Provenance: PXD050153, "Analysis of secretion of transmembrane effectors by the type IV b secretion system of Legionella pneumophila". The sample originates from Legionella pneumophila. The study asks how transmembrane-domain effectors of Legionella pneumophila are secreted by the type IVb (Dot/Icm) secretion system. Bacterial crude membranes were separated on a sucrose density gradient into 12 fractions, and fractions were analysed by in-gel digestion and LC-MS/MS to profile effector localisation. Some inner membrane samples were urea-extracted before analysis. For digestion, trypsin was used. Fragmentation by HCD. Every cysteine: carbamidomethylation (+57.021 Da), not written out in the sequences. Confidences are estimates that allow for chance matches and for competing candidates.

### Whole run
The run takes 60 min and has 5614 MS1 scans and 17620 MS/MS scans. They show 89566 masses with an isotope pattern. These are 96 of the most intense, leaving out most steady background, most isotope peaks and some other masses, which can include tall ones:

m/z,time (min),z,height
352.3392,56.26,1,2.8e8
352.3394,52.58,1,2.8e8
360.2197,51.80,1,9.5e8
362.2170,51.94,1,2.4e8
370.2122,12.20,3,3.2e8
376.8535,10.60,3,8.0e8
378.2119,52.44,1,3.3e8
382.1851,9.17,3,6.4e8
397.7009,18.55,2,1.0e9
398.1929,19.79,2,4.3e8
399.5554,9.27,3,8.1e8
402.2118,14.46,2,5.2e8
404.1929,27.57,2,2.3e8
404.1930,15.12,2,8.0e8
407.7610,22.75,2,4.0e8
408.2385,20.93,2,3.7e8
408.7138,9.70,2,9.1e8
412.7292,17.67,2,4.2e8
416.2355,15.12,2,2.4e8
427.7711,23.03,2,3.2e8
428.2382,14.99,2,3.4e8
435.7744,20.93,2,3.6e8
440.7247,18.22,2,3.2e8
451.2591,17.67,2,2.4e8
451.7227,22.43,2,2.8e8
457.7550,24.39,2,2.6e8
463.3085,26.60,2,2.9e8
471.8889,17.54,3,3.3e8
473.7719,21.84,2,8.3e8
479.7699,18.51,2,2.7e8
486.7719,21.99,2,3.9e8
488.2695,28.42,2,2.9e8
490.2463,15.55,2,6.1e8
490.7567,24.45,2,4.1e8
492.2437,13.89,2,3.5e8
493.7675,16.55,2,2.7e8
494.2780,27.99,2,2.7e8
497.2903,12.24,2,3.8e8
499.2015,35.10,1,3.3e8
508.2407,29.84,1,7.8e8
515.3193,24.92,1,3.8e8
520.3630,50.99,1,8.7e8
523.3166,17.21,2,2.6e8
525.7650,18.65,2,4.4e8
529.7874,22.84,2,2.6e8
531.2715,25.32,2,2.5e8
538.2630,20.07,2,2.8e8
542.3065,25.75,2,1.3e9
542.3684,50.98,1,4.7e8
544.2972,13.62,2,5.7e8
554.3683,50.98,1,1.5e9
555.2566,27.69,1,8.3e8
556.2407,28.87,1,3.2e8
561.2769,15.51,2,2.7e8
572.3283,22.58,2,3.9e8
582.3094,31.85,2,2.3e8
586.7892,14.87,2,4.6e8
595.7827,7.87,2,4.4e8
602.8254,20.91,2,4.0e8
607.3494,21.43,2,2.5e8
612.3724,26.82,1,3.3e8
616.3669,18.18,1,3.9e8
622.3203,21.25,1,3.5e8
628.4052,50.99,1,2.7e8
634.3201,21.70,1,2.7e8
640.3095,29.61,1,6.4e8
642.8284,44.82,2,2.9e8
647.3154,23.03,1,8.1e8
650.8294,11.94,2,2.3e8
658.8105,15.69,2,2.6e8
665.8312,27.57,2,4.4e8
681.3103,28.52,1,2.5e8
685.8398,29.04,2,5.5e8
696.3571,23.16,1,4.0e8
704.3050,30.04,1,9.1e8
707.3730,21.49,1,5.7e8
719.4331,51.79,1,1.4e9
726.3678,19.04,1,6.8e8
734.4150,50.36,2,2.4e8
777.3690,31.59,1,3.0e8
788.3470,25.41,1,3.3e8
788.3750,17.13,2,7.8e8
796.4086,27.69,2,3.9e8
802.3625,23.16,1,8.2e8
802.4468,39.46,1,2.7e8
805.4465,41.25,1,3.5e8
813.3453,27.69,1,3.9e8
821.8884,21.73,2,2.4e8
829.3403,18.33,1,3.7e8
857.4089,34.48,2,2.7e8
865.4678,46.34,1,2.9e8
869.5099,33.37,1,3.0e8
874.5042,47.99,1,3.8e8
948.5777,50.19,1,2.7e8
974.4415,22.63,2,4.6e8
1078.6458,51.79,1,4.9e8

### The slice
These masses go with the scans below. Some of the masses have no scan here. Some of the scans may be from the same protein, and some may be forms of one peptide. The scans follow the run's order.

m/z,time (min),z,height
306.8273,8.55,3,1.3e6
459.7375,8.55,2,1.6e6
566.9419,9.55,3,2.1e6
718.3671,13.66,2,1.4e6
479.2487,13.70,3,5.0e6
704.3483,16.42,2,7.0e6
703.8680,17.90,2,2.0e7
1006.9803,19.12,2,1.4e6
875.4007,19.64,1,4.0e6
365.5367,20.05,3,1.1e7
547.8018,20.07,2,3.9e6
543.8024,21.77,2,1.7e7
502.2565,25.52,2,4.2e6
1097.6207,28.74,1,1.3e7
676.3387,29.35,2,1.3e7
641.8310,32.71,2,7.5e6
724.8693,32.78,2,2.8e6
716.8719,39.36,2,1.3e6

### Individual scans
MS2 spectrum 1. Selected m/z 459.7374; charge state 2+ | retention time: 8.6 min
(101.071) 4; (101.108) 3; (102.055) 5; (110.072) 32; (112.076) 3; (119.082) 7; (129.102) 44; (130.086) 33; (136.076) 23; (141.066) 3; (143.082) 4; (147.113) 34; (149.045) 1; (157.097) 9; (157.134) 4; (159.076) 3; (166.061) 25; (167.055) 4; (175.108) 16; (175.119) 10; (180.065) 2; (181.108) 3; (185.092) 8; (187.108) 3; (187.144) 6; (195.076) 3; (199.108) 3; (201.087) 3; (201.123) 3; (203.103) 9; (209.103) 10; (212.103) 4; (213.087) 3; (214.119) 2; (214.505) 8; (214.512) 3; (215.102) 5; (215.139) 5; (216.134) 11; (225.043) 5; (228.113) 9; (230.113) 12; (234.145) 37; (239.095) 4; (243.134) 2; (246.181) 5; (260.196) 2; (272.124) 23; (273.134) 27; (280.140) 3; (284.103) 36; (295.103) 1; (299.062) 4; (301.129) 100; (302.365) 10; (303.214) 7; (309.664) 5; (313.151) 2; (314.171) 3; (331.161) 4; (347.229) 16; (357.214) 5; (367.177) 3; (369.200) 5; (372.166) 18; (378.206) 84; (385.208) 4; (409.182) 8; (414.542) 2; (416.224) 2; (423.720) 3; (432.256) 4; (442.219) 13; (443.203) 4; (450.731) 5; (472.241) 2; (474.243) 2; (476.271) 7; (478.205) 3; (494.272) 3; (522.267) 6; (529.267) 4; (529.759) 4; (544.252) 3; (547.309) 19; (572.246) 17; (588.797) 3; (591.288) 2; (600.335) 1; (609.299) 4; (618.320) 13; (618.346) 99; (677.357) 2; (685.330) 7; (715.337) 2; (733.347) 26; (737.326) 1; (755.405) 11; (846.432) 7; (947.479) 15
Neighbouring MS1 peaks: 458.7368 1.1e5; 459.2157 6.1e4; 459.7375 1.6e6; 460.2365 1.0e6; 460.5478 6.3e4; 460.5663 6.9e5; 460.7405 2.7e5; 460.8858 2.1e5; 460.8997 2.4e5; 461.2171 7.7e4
Interpretation: YHAAEISK
Reliability: almost certain, 99%
Protein: Chemiosmotic efflux system protein C-like protein (ceaC, Q8RNQ6)
Peak assignments:
y1: 147.113
y2: 234.145
y3: 347.229
y4: 476.271
y5: 547.309
y6: 618.346
y7: 755.405
y7^2+: 378.206
b2: 301.129
b3: 372.166
b4: 443.203
b5: 572.246
b6: 685.330
y1-H2O: 129.102
y1-NH3: 130.086
y2-H2O: 216.134
y6-H2O: 600.335
y7-H2O^2+: 369.200
a2: 273.134
a5: 544.252
parent-H2O^2+: 450.731
internal-AA: 143.082
internal-HA-CO: 181.108
internal-AE: 201.087
internal-IS: 201.123
internal-HA: 209.103
internal-EI-CO: 215.139
internal-EI: 243.134
internal-AAE: 272.124
internal-HAA: 280.140
internal-AEI: 314.171
internal-AAEI: 385.208
internal-HAAE: 409.182
imm. K: 101.108
imm. E: 102.055
imm. H: 110.072
imm. Y: 136.076

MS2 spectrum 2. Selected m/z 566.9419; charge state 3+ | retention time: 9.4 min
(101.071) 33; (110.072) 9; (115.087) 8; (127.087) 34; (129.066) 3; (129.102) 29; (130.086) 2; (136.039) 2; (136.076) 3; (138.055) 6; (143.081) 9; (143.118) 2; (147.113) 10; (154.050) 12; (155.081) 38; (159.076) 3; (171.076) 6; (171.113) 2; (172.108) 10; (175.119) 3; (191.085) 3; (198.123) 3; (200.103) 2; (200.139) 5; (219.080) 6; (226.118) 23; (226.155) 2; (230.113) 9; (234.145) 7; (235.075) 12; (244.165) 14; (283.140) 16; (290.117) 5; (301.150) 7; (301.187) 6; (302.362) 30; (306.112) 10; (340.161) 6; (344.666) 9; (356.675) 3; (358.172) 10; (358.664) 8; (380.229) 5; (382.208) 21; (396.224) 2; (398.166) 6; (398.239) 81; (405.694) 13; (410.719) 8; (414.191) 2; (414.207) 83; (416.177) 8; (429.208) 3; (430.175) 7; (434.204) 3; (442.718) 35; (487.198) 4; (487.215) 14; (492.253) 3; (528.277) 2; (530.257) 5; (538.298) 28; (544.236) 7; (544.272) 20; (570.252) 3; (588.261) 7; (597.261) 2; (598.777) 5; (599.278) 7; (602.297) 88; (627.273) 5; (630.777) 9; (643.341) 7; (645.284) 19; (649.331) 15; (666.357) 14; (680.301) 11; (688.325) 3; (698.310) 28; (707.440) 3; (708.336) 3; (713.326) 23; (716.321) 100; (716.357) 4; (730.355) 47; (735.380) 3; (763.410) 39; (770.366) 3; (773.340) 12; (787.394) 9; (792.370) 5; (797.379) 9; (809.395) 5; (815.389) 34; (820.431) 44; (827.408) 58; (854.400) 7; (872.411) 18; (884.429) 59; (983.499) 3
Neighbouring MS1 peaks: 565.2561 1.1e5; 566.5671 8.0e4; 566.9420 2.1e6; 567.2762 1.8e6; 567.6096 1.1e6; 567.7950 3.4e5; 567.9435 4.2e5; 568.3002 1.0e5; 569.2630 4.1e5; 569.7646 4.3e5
Interpretation: GDKGETGAVGPQGM(+15.99)PGPK
Reliability: almost certain, 99%
Protein: Tail fiber protein (sclB, Q5ZS75)
Peak assignments:
y1: 147.113
y2: 244.165
y3: 301.187
y4: 398.239
y6: 602.297
y7: 730.355
y8: 827.408
y8^2+: 414.207
y9: 884.429
y9^2+: 442.718
y10: 983.499
y10^2+: 492.253
b3: 301.150
b4: 358.172
b5: 487.215
b6: 588.261
b7: 645.284
b8: 716.321
b8^2+: 358.664
b9: 815.389
b10: 872.411
y1-H2O: 129.102
y1-NH3: 130.086
y2-H2O: 226.155
y4-H2O: 380.229
y6-CH4SO: 538.298
y7-CH4SO: 666.357
y7-NH3: 713.326
y8-CH4SO: 763.410
y8-CH4SO^2+: 382.208
y8-NH3^2+: 405.694
y9-CH4SO: 820.431
y9-CH4SO^2+: 410.719
y9-NH3^2+: 434.204
b3-H2O: 283.140
b4-H2O: 340.161
b4-NH3^2+: 171.076
b6-H2O: 570.252
b7-H2O: 627.273
b8-H2O: 698.310
b9-H2O: 797.379
b10-H2O: 854.400
a8: 688.325
a9: 787.394
internal-GP-CO: 127.087
internal-GA: 129.066
internal-AV-CO: 143.118
internal-GP: 155.081
internal-TG: 159.076
internal-AV: 171.113
internal-PQ-CO: 198.123
internal-PQ: 226.118
internal-TGA: 230.113
internal-PQGM(+15.99): 430.175
imm. Q: 101.071

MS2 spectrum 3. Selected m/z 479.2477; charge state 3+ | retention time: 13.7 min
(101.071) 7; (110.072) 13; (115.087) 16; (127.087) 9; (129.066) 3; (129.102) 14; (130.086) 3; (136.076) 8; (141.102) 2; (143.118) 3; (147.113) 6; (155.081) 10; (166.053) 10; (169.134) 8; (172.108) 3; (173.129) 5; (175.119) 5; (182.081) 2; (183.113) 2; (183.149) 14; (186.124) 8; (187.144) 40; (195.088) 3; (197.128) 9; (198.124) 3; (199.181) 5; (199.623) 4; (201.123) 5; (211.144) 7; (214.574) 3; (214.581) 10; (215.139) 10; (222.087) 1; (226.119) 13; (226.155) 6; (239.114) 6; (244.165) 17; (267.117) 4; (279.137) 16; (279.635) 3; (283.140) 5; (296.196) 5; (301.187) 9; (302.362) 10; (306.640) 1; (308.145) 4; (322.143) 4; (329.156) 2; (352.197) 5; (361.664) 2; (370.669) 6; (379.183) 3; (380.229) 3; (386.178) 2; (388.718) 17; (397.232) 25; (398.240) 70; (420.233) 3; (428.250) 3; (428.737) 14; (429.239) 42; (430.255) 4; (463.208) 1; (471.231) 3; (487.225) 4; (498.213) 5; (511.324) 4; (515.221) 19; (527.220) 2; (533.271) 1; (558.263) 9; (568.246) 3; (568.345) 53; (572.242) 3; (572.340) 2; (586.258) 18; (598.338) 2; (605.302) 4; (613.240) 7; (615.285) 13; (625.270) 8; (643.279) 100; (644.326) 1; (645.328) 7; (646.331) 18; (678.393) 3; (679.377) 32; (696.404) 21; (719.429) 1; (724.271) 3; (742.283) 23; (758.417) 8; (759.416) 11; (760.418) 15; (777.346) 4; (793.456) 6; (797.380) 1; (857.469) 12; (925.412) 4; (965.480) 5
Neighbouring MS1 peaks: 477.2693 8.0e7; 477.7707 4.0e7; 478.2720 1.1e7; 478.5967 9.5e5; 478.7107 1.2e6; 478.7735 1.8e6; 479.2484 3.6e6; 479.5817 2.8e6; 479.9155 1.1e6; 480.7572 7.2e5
Interpretation: GDRGEAGPQGLPGPK
Reliability: almost certain, 99%
Protein: Tail fiber protein (sclB, Q5ZS75)
Peak assignments:
y1: 147.113
y2: 244.165
y3: 301.187
y4: 398.240
y4^2+: 199.623
y5: 511.324
y6: 568.345
y7: 696.404
y8: 793.456
y8^2+: 397.232
b3: 329.156
b4: 386.178
b5: 515.221
b6: 586.258
b7: 643.279
b7^2+: 322.143
b8^2+: 370.669
b10: 925.412
b10^2+: 463.208
y1-H2O: 129.102
y1-NH3: 130.086
y2-H2O: 226.155
y4-H2O: 380.229
y7-NH3: 679.377
y8-NH3^2+: 388.718
b6-H2O: 568.246
b7-H2O: 625.270
b8-H2O^2+: 361.664
a5: 487.225
a6: 558.263
a7: 615.285
internal-GP-CO: 127.087
internal-AG: 129.066
internal-GP: 155.081
internal-LP-CO: 183.149
internal-PQ-CO: 198.124
internal-LP: 211.144
internal-PQ: 226.119
internal-GPQ: 283.140
imm. Q: 101.071

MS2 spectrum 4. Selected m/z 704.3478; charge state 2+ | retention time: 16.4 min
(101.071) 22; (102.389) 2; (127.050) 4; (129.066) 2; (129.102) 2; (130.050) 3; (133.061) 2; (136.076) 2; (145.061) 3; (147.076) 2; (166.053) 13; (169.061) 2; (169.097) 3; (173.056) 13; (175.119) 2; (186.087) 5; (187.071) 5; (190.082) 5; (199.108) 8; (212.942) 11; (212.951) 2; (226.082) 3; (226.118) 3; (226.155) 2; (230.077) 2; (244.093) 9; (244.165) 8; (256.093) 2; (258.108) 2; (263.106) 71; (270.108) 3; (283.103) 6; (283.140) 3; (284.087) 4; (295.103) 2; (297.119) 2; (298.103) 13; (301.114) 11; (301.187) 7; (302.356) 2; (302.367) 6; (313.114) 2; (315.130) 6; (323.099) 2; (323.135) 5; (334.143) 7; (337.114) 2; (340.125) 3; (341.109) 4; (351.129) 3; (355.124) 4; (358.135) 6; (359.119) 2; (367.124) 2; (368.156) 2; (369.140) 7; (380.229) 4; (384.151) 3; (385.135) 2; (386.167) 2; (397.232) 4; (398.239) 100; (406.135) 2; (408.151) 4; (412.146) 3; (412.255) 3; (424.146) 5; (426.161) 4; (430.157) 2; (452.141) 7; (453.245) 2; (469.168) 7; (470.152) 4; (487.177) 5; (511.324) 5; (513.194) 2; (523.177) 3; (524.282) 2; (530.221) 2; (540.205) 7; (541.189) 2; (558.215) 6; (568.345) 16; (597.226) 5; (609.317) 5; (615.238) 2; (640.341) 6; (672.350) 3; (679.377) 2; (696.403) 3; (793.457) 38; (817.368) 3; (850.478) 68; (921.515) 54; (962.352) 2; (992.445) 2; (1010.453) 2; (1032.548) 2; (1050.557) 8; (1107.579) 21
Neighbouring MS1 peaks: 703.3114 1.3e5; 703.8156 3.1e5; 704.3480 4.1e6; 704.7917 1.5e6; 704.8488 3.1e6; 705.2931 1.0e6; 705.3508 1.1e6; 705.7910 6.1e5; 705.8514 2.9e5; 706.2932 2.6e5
Interpretation: GDQGEAGPQGLPGPK
Reliability: almost certain, 99%
Protein: Tail fiber protein (sclB, Q5ZS75)
Peak assignments:
y2: 244.165
y3: 301.187
y4: 398.239
y5: 511.324
y6: 568.345
y7: 696.403
y8: 793.457
y8^2+: 397.232
y9: 850.478
y10: 921.515
y11: 1050.557
y12: 1107.579
b2: 173.056
b3: 301.114
b4: 358.135
b5: 487.177
b6: 558.215
b7: 615.238
b11: 1010.453
y1-H2O: 129.102
y2-H2O: 226.155
y4-H2O: 380.229
y7-NH3: 679.377
y11-H2O: 1032.548
y13-H2O^2+: 609.317
b3-H2O: 283.103
b3-NH3: 284.087
b4-H2O: 340.125
b4-NH3: 341.109
b5-H2O: 469.168
b5-NH3: 470.152
b6-H2O: 540.205
b6-NH3: 541.189
b7-H2O: 597.226
b11-H2O: 992.445
a2: 145.061
a6: 530.221
internal-AG: 129.066
internal-GE-H2O: 169.061
internal-QG: 186.087
internal-GE: 187.071
internal-PQ: 226.118
internal-DQ: 244.093
internal-GEA: 258.108
internal-GPQ: 283.140
internal-QGE-H2O: 297.119
internal-QGE: 315.130
internal-QGEA: 386.167
internal-DQGE: 430.157
imm. Q: 101.071

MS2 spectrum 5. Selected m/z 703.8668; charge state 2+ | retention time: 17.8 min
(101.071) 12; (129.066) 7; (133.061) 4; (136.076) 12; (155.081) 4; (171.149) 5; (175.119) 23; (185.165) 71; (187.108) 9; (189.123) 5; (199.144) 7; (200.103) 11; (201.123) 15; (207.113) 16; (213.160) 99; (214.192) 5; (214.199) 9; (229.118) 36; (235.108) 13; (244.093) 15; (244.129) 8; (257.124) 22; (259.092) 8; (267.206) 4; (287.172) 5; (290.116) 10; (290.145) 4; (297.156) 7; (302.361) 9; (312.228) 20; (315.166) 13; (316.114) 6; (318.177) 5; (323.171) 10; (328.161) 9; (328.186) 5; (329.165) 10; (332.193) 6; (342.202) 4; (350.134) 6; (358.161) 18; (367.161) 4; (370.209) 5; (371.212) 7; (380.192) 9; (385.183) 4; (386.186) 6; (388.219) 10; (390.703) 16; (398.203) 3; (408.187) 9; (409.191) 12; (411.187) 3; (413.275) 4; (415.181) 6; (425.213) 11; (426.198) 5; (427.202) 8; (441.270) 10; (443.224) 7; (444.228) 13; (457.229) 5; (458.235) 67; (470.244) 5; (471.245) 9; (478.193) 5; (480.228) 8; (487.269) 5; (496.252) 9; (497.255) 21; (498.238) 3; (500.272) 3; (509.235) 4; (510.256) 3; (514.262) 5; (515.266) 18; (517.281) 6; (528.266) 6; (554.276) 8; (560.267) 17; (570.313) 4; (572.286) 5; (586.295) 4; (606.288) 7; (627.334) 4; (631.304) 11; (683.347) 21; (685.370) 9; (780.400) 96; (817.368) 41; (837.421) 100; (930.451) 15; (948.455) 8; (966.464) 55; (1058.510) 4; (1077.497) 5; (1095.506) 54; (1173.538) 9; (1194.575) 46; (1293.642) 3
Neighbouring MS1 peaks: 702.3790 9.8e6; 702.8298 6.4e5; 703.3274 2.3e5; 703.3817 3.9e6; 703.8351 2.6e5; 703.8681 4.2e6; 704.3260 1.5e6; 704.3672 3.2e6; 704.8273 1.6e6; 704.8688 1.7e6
Interpretation: IVVEEGPPQPADR
Reliability: almost certain, 99%
Protein: Chemiosmotic efflux system protein C-like protein (ceaC, Q8RNQ6)
Peak assignments:
y1: 175.119
y2: 290.145
y4: 458.235
y5: 586.295
y6: 683.347
y7: 780.400
y7^2+: 390.703
y8: 837.421
y9: 966.464
y10: 1095.506
y11: 1194.575
y12: 1293.642
b2: 213.160
b3: 312.228
b4: 441.270
b5: 570.313
b6: 627.334
y9-H2O: 948.455
y10-H2O: 1077.497
a2: 185.165
a4: 413.275
internal-GP: 155.081
internal-VV-CO: 171.149
internal-VV: 199.144
internal-VE-CO: 201.123
internal-VE: 229.118
internal-EE: 259.092
internal-QPA: 297.156
internal-EEG: 316.114
internal-PPQ: 323.171
internal-VVE: 328.186
internal-VEE: 358.161
internal-GPPQ: 380.192
internal-VEEG: 415.181
internal-VVEE: 457.229
internal-PQPAD: 509.235
internal-PPQPAD: 606.288
imm. Q: 101.071

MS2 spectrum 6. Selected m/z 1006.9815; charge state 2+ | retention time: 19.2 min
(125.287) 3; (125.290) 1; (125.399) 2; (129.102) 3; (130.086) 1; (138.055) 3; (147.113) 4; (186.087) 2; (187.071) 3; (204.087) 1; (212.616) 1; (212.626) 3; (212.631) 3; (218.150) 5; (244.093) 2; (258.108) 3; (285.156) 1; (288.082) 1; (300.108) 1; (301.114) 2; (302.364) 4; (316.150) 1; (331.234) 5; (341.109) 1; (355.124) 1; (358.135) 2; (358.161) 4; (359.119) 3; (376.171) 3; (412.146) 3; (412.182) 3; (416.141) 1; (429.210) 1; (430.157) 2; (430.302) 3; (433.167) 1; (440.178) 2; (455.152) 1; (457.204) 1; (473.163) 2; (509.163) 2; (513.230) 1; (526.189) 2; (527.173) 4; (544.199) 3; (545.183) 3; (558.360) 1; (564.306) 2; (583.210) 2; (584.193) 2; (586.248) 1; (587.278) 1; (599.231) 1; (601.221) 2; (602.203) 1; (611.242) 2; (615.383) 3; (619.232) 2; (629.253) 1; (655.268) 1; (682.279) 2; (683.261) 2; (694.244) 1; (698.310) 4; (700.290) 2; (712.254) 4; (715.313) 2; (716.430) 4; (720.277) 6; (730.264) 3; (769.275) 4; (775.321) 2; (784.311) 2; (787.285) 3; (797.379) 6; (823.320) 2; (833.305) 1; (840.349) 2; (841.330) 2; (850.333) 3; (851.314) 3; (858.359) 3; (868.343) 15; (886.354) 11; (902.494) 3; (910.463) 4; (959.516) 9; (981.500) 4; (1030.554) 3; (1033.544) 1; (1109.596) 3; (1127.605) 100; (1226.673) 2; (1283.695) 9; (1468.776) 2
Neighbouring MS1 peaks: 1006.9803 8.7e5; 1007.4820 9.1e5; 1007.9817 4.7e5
Interpretation: GEAGDDGQGVPAGGETGQVLAK
Reliability: almost certain, 99%
Protein: Tail fiber protein (sclB, Q5ZS75)
Peak assignments:
y1: 147.113
y2: 218.150
y3: 331.234
y4: 430.302
y5: 558.360
y6: 615.383
y7: 716.430
y9: 902.494
y10: 959.516
y11: 1030.554
y12: 1127.605
y12^2+: 564.306
y13: 1226.673
y14: 1283.695
y16: 1468.776
b2: 187.071
b3: 258.108
b5: 430.157
b6: 545.183
b7: 602.203
b8: 730.264
b9: 787.285
b10: 886.354
y1-H2O: 129.102
y1-NH3: 130.086
y12-H2O: 1109.596
b5-H2O: 412.146
b6-H2O: 527.173
b7-H2O: 584.193
b8-H2O: 712.254
b9-H2O: 769.275
b10-H2O: 868.343
a10: 858.359
internal-GQ: 186.087
internal-AGD: 244.093
internal-QGV: 285.156
internal-GDD: 288.082
internal-DGQ: 301.114
internal-DGQG: 358.135
internal-AGDD: 359.119
internal-PAGGE: 412.182
internal-DDGQ: 416.141
internal-PAGGET: 513.230

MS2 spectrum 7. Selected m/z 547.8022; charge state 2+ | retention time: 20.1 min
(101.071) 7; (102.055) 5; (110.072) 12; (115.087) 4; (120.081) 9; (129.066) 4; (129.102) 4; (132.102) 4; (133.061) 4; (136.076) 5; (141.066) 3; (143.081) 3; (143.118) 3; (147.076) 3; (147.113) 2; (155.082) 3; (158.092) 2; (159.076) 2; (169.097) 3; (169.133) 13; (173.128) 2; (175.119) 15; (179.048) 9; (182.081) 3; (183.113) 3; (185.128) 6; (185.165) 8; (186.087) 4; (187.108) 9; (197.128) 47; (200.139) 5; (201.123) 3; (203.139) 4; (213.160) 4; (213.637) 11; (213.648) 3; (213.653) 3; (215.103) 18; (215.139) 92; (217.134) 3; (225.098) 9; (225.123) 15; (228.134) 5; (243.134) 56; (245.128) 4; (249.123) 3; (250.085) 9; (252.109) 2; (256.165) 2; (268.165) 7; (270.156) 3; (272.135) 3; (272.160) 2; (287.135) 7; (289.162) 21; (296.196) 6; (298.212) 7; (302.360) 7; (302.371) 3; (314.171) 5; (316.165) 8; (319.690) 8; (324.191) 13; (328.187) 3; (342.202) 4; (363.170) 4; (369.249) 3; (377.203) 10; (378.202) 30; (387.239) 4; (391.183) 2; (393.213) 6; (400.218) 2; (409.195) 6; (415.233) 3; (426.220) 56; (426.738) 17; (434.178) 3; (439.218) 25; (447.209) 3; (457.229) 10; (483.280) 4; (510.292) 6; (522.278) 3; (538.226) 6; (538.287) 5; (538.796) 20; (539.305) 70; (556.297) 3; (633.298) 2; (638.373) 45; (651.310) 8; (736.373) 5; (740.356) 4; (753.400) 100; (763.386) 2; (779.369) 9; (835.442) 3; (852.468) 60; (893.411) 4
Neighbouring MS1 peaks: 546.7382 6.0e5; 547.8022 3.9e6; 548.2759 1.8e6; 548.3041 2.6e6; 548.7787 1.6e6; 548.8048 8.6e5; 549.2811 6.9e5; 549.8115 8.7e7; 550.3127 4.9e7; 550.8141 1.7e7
Interpretation: ELVDVIHNR
Reliability: almost certain, 99%
Protein: Chemiosmotic efflux system protein C-like protein (ceaC, Q8RNQ6)
Peak assignments:
y1: 175.119
y2: 289.162
y3: 426.220
y4: 539.305
y4^2+: 270.156
y5: 638.373
y5^2+: 319.690
y6: 753.400
y6^2+: 377.203
y7: 852.468
y7^2+: 426.738
y8^2+: 483.280
b2: 243.134
b3: 342.202
b4: 457.229
b5: 556.297
y1-NH3: 158.092
y2-NH3: 272.135
y3-NH3: 409.195
y4-NH3: 522.278
y6-NH3: 736.373
y7-NH3: 835.442
b2-H2O: 225.123
b3-H2O: 324.191
b4-H2O: 439.218
b5-H2O: 538.287
a1: 102.055
a2: 215.139
parent-H2O^2+: 538.796
internal-LV-CO: 185.165
internal-VD-CO: 187.108
internal-LV: 213.160
internal-VD: 215.103
internal-HN: 252.109
internal-VDV: 314.171
internal-LVD: 328.187
imm. H: 110.072

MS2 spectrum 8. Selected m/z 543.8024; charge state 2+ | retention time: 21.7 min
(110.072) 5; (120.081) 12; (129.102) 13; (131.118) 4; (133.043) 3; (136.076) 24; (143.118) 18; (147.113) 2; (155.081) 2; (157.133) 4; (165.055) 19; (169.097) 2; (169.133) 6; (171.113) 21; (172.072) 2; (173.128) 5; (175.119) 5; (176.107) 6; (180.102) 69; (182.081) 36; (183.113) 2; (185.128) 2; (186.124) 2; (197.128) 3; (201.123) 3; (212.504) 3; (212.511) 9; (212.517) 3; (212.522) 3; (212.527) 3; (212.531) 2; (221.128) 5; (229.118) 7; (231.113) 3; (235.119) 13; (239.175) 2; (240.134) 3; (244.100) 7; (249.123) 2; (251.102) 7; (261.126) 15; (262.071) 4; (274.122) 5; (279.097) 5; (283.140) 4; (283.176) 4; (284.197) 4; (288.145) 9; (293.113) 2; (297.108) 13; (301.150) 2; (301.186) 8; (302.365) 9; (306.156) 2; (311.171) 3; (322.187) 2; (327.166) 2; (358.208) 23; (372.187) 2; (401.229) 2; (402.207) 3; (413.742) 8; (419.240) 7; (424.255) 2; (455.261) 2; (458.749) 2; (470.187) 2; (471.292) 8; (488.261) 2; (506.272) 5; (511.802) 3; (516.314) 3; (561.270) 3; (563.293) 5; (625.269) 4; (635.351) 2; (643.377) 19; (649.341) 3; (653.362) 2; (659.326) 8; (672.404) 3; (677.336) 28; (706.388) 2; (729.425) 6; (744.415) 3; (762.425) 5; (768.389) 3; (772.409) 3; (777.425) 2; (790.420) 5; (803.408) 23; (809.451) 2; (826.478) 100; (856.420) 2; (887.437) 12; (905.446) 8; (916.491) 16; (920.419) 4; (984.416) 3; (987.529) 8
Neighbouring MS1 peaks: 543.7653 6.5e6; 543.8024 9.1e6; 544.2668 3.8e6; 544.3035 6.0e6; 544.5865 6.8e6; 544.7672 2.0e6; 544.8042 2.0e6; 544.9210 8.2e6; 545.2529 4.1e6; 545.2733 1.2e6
Interpretation: VALCTAIGPGK
Reliability: almost certain, 99%
Protein: Chemiosmotic efflux system protein C-like protein (ceaC, Q8RNQ6)
Peak assignments:
y1: 147.113
y3: 301.186
y4: 358.208
y5: 471.292
y7: 643.377
y8: 803.408
y8^2+: 402.207
y9: 916.491
y9^2+: 458.749
y10: 987.529
b2: 171.113
b3: 284.197
y1-H2O: 129.102
y2-H2O: 186.124
y3-H2O: 283.176
a2: 143.118
imm. C(cam): 133.043

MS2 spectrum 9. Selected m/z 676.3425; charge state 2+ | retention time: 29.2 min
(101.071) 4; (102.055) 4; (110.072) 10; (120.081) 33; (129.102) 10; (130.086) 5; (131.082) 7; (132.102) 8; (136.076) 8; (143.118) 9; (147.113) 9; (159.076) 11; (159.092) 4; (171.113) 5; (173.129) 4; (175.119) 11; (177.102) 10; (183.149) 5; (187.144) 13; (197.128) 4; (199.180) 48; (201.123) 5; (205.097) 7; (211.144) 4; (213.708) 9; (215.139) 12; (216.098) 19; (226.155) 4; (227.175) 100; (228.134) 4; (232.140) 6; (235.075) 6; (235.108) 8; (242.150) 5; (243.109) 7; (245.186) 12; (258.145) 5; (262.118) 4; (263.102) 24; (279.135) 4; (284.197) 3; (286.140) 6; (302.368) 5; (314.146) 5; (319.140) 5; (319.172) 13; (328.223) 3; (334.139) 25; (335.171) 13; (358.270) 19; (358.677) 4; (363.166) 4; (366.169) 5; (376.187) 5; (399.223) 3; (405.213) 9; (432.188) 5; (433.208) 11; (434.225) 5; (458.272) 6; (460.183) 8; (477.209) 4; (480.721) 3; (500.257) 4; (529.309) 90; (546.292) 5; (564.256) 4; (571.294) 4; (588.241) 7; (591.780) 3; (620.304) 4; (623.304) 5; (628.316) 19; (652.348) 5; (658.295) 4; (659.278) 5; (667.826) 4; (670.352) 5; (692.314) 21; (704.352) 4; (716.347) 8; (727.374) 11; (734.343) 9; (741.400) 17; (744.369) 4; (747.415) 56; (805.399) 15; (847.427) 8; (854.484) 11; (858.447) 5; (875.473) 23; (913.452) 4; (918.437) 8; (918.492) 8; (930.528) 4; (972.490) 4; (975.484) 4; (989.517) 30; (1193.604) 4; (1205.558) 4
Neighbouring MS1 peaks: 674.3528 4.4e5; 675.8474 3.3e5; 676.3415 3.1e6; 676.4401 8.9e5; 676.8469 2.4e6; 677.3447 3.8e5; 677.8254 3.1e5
Interpretation: SAGFNQAFPISGR
Reliability: almost certain, 99%
Protein: a variant or close relative of Chemiosmotic efflux system protein C-like protein (ceaC, Q8RNQ6)
Peak assignments:
y1: 175.119
y2: 232.140
y3: 319.172
y5: 529.309
y7: 747.415
y8: 875.473
y9: 989.517
y11: 1193.604
b2: 159.076
b3: 216.098
b4: 363.166
b5: 477.209
y8-NH3: 858.447
y9-NH3: 972.490
b5-NH3: 460.183
b6-NH3: 588.241
b7-H2O: 658.295
b7-NH3: 659.278
a2: 131.082
a4: 335.171
parent-NH3^2+: 667.826
internal-ISG: 258.145
internal-NQA: 314.146
internal-GFN: 319.140
imm. Q: 101.071
imm. F: 120.081

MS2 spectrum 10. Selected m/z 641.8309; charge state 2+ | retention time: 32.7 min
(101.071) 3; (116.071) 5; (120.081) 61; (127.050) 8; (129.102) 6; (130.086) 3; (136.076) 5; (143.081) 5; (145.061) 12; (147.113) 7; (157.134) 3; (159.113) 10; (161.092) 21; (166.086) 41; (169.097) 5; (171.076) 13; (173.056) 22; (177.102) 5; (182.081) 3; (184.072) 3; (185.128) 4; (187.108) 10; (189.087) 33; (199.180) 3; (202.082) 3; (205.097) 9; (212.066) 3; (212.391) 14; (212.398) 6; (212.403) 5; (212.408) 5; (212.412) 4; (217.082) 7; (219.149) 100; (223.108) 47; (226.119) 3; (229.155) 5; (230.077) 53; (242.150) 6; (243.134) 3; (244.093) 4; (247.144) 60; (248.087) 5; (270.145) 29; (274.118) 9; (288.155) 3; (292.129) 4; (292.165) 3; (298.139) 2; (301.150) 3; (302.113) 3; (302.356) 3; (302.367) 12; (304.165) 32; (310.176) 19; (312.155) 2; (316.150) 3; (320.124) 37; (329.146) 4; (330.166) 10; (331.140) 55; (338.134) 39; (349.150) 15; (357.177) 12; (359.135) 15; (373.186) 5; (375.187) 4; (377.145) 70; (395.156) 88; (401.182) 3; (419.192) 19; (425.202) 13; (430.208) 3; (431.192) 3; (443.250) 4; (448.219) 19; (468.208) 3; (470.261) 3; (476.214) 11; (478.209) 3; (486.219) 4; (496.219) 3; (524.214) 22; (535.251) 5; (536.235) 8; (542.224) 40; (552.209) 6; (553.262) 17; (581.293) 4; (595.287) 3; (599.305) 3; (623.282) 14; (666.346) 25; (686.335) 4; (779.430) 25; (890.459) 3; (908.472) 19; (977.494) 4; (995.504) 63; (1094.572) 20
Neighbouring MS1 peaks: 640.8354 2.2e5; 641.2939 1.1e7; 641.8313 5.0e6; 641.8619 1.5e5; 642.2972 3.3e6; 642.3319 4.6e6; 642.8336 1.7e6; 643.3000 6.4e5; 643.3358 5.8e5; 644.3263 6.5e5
Interpretation: TSVSEIIQDYK
Reliability: almost certain, 99%
Protein: Uncharacterized protein (C3928_04970, A0A2S6F1S8)
Peak assignments:
y1: 147.113
y2: 310.176
y3: 425.202
y4: 553.262
y5: 666.346
y6: 779.430
y7: 908.472
y8: 995.504
y9: 1094.572
b2: 189.087
b3: 288.155
b4: 375.187
y1-H2O: 129.102
y1-NH3: 130.086
y2-H2O: 292.165
y4-H2O: 535.251
y4-NH3: 536.235
y7-H2O: 890.459
y8-H2O: 977.494
b2-H2O: 171.076
b3-H2O: 270.145
b4-H2O: 357.177
b5-H2O: 486.219
b6-H2O: 599.305
a2: 161.092
internal-VSE-H2O: 298.139
internal-SEI-H2O: 312.155
internal-VSE: 316.150
internal-SEI: 330.166
internal-SEII: 443.250
internal-IIQD: 470.261
imm. Q: 101.071
imm. Y: 136.076

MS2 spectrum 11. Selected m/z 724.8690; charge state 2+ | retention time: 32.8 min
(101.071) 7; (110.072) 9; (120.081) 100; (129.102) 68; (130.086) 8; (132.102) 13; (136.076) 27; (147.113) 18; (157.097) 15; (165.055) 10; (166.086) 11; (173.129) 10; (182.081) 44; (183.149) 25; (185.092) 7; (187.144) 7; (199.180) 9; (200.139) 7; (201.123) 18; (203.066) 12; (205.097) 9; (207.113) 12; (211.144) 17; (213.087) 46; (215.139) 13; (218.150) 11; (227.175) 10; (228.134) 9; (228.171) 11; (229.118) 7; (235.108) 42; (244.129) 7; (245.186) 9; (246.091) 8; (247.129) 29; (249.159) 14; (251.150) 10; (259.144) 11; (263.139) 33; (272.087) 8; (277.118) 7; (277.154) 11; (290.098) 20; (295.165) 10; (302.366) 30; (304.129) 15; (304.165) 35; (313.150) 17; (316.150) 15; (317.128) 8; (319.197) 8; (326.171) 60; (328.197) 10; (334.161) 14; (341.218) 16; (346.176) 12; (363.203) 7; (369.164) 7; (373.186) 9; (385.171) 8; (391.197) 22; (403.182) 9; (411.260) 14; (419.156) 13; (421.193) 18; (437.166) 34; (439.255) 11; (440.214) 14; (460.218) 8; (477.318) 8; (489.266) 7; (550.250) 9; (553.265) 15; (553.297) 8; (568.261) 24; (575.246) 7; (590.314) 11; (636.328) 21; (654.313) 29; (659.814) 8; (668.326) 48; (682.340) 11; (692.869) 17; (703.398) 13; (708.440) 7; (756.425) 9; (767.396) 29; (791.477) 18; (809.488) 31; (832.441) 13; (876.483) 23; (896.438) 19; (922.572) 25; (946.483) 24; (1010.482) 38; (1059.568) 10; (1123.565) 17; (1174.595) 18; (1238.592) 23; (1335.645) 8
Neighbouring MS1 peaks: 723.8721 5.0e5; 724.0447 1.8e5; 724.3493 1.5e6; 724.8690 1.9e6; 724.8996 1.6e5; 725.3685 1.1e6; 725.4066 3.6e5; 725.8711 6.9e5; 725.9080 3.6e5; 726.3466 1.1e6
Interpretation: LPDLNELTSM(+15.99)TAK
Reliability: almost certain, 99%
Protein: Uncharacterized protein (C3928_04970, A0A2S6F1S8)
Peak assignments:
y1: 147.113
y2: 218.150
y3: 319.197
y5: 553.265
y6: 654.313
y7: 767.396
y8: 896.438
y9: 1010.482
y10: 1123.565
y11: 1238.592
y12: 1335.645
y12^2+: 668.326
b2: 211.144
b3: 326.171
b4: 439.255
b5: 553.297
b6: 682.340
y1-H2O: 129.102
y1-NH3: 130.086
y2-H2O: 200.139
y2-NH3: 201.123
y5-CH4SO: 489.266
y6-CH4SO: 590.314
y7-CH4SO: 703.398
y8-CH4SO: 832.441
y8-NH3^2+: 440.214
y9-CH4SO: 946.483
y10-CH4SO: 1059.568
y11-CH4SO: 1174.595
y12-CH4SO^2+: 636.328
y12-NH3^2+: 659.814
a2: 183.149
a4: 411.260
parent-CH4SO^2+: 692.869
internal-TSM(+15.99)T: 437.166

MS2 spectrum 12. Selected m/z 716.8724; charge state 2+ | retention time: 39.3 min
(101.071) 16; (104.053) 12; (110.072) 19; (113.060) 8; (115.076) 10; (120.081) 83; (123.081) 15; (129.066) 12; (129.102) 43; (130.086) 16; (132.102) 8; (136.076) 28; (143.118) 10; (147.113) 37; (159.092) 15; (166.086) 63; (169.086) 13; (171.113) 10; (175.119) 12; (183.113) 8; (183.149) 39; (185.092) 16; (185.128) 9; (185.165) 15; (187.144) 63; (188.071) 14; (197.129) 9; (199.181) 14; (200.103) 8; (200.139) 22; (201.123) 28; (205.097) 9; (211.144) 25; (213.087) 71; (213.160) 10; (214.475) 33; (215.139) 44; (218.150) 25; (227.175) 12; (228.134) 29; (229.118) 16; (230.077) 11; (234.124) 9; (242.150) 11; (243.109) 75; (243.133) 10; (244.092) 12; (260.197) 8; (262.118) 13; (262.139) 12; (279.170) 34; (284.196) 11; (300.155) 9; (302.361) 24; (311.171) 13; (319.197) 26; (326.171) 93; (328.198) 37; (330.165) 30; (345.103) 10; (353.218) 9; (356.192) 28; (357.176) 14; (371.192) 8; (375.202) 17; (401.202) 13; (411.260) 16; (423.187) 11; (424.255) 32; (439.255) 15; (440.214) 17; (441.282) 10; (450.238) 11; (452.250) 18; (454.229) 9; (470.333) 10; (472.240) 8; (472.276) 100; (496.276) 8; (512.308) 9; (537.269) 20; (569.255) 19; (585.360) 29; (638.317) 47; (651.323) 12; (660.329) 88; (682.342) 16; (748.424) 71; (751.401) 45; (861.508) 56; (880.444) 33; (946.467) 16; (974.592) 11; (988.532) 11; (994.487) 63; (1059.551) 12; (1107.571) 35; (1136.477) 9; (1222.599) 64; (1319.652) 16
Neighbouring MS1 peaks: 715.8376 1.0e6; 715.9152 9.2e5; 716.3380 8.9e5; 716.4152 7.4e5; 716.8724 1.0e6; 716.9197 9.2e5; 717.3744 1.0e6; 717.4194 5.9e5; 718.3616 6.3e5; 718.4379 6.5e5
Against scan 11, the neutral mass is about 15.99 Da lighter. Recurring here: that scan's b2, b3, b4, b6, y1, y2 and y3. Shifted by that mass: scan 11's y5 to 537.269, y6 to 638.317, y7 to 751.401, y8 to 880.444, y9 to 994.487.
Interpretation: LPDLNELTSMTAK
Reliability: almost certain, 99%
Protein: Uncharacterized protein (C3928_04970, A0A2S6F1S8)
Peak assignments:
y1: 147.113
y2: 218.150
y3: 319.197
y4: 450.238
y5: 537.269
y6: 638.317
y7: 751.401
y8: 880.444
y9: 994.487
y10: 1107.571
y11: 1222.599
y12: 1319.652
y12^2+: 660.329
b2: 211.144
b3: 326.171
b4: 439.255
b6: 682.342
y1-H2O: 129.102
y1-NH3: 130.086
y2-H2O: 200.139
y2-NH3: 201.123
y12-H2O^2+: 651.323
a2: 183.149
a4: 411.260
internal-LNE: 357.176
internal-PDLN: 440.214
internal-PDLNE: 569.255
imm. M: 104.053

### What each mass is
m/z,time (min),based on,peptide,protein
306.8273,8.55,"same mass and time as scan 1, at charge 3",YHAAEISK,ceaC
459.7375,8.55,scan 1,YHAAEISK,ceaC
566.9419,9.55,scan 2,GDKGETGAVGPQGM(+15.99)PGPK,sclB
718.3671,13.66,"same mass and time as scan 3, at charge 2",GDRGEAGPQGLPGPK,sclB
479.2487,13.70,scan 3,GDRGEAGPQGLPGPK,sclB
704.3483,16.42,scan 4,GDQGEAGPQGLPGPK,sclB
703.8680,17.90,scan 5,IVVEEGPPQPADR,ceaC
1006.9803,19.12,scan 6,GEAGDDGQGVPAGGETGQVLAK,sclB
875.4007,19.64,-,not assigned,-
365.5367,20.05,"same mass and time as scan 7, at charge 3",ELVDVIHNR,ceaC
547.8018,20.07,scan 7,ELVDVIHNR,ceaC
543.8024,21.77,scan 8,VALCTAIGPGK,ceaC
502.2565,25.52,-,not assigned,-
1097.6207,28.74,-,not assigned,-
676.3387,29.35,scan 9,SAGFNQAFPISGR,a variant or close relative of ceaC
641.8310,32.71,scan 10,TSVSEIIQDYK,Uncharacterized protein (A0A2S6F1S8)
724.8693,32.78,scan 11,LPDLNELTSM(+15.99)TAK,Uncharacterized protein (A0A2S6F1S8)
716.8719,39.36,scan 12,LPDLNELTSMTAK,Uncharacterized protein (A0A2S6F1S8)

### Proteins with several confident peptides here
- Scans 1, 5, 7, 8 and 9: 5 peptides of Chemiosmotic efflux system protein C-like protein (ceaC, Q8RNQ6) or of its close relatives.
- Scans 2, 3, 4 and 6: 4 peptides of Tail fiber protein (sclB, Q5ZS75). These scans cover residues 72-101 and 312-351 of its 493 residues.
- Scans 10, 11 and 12: 2 peptides of Uncharacterized protein (C3928_04970, A0A2S6F1S8). These scans cover residues 8-20 and 27-37 of its 94 residues.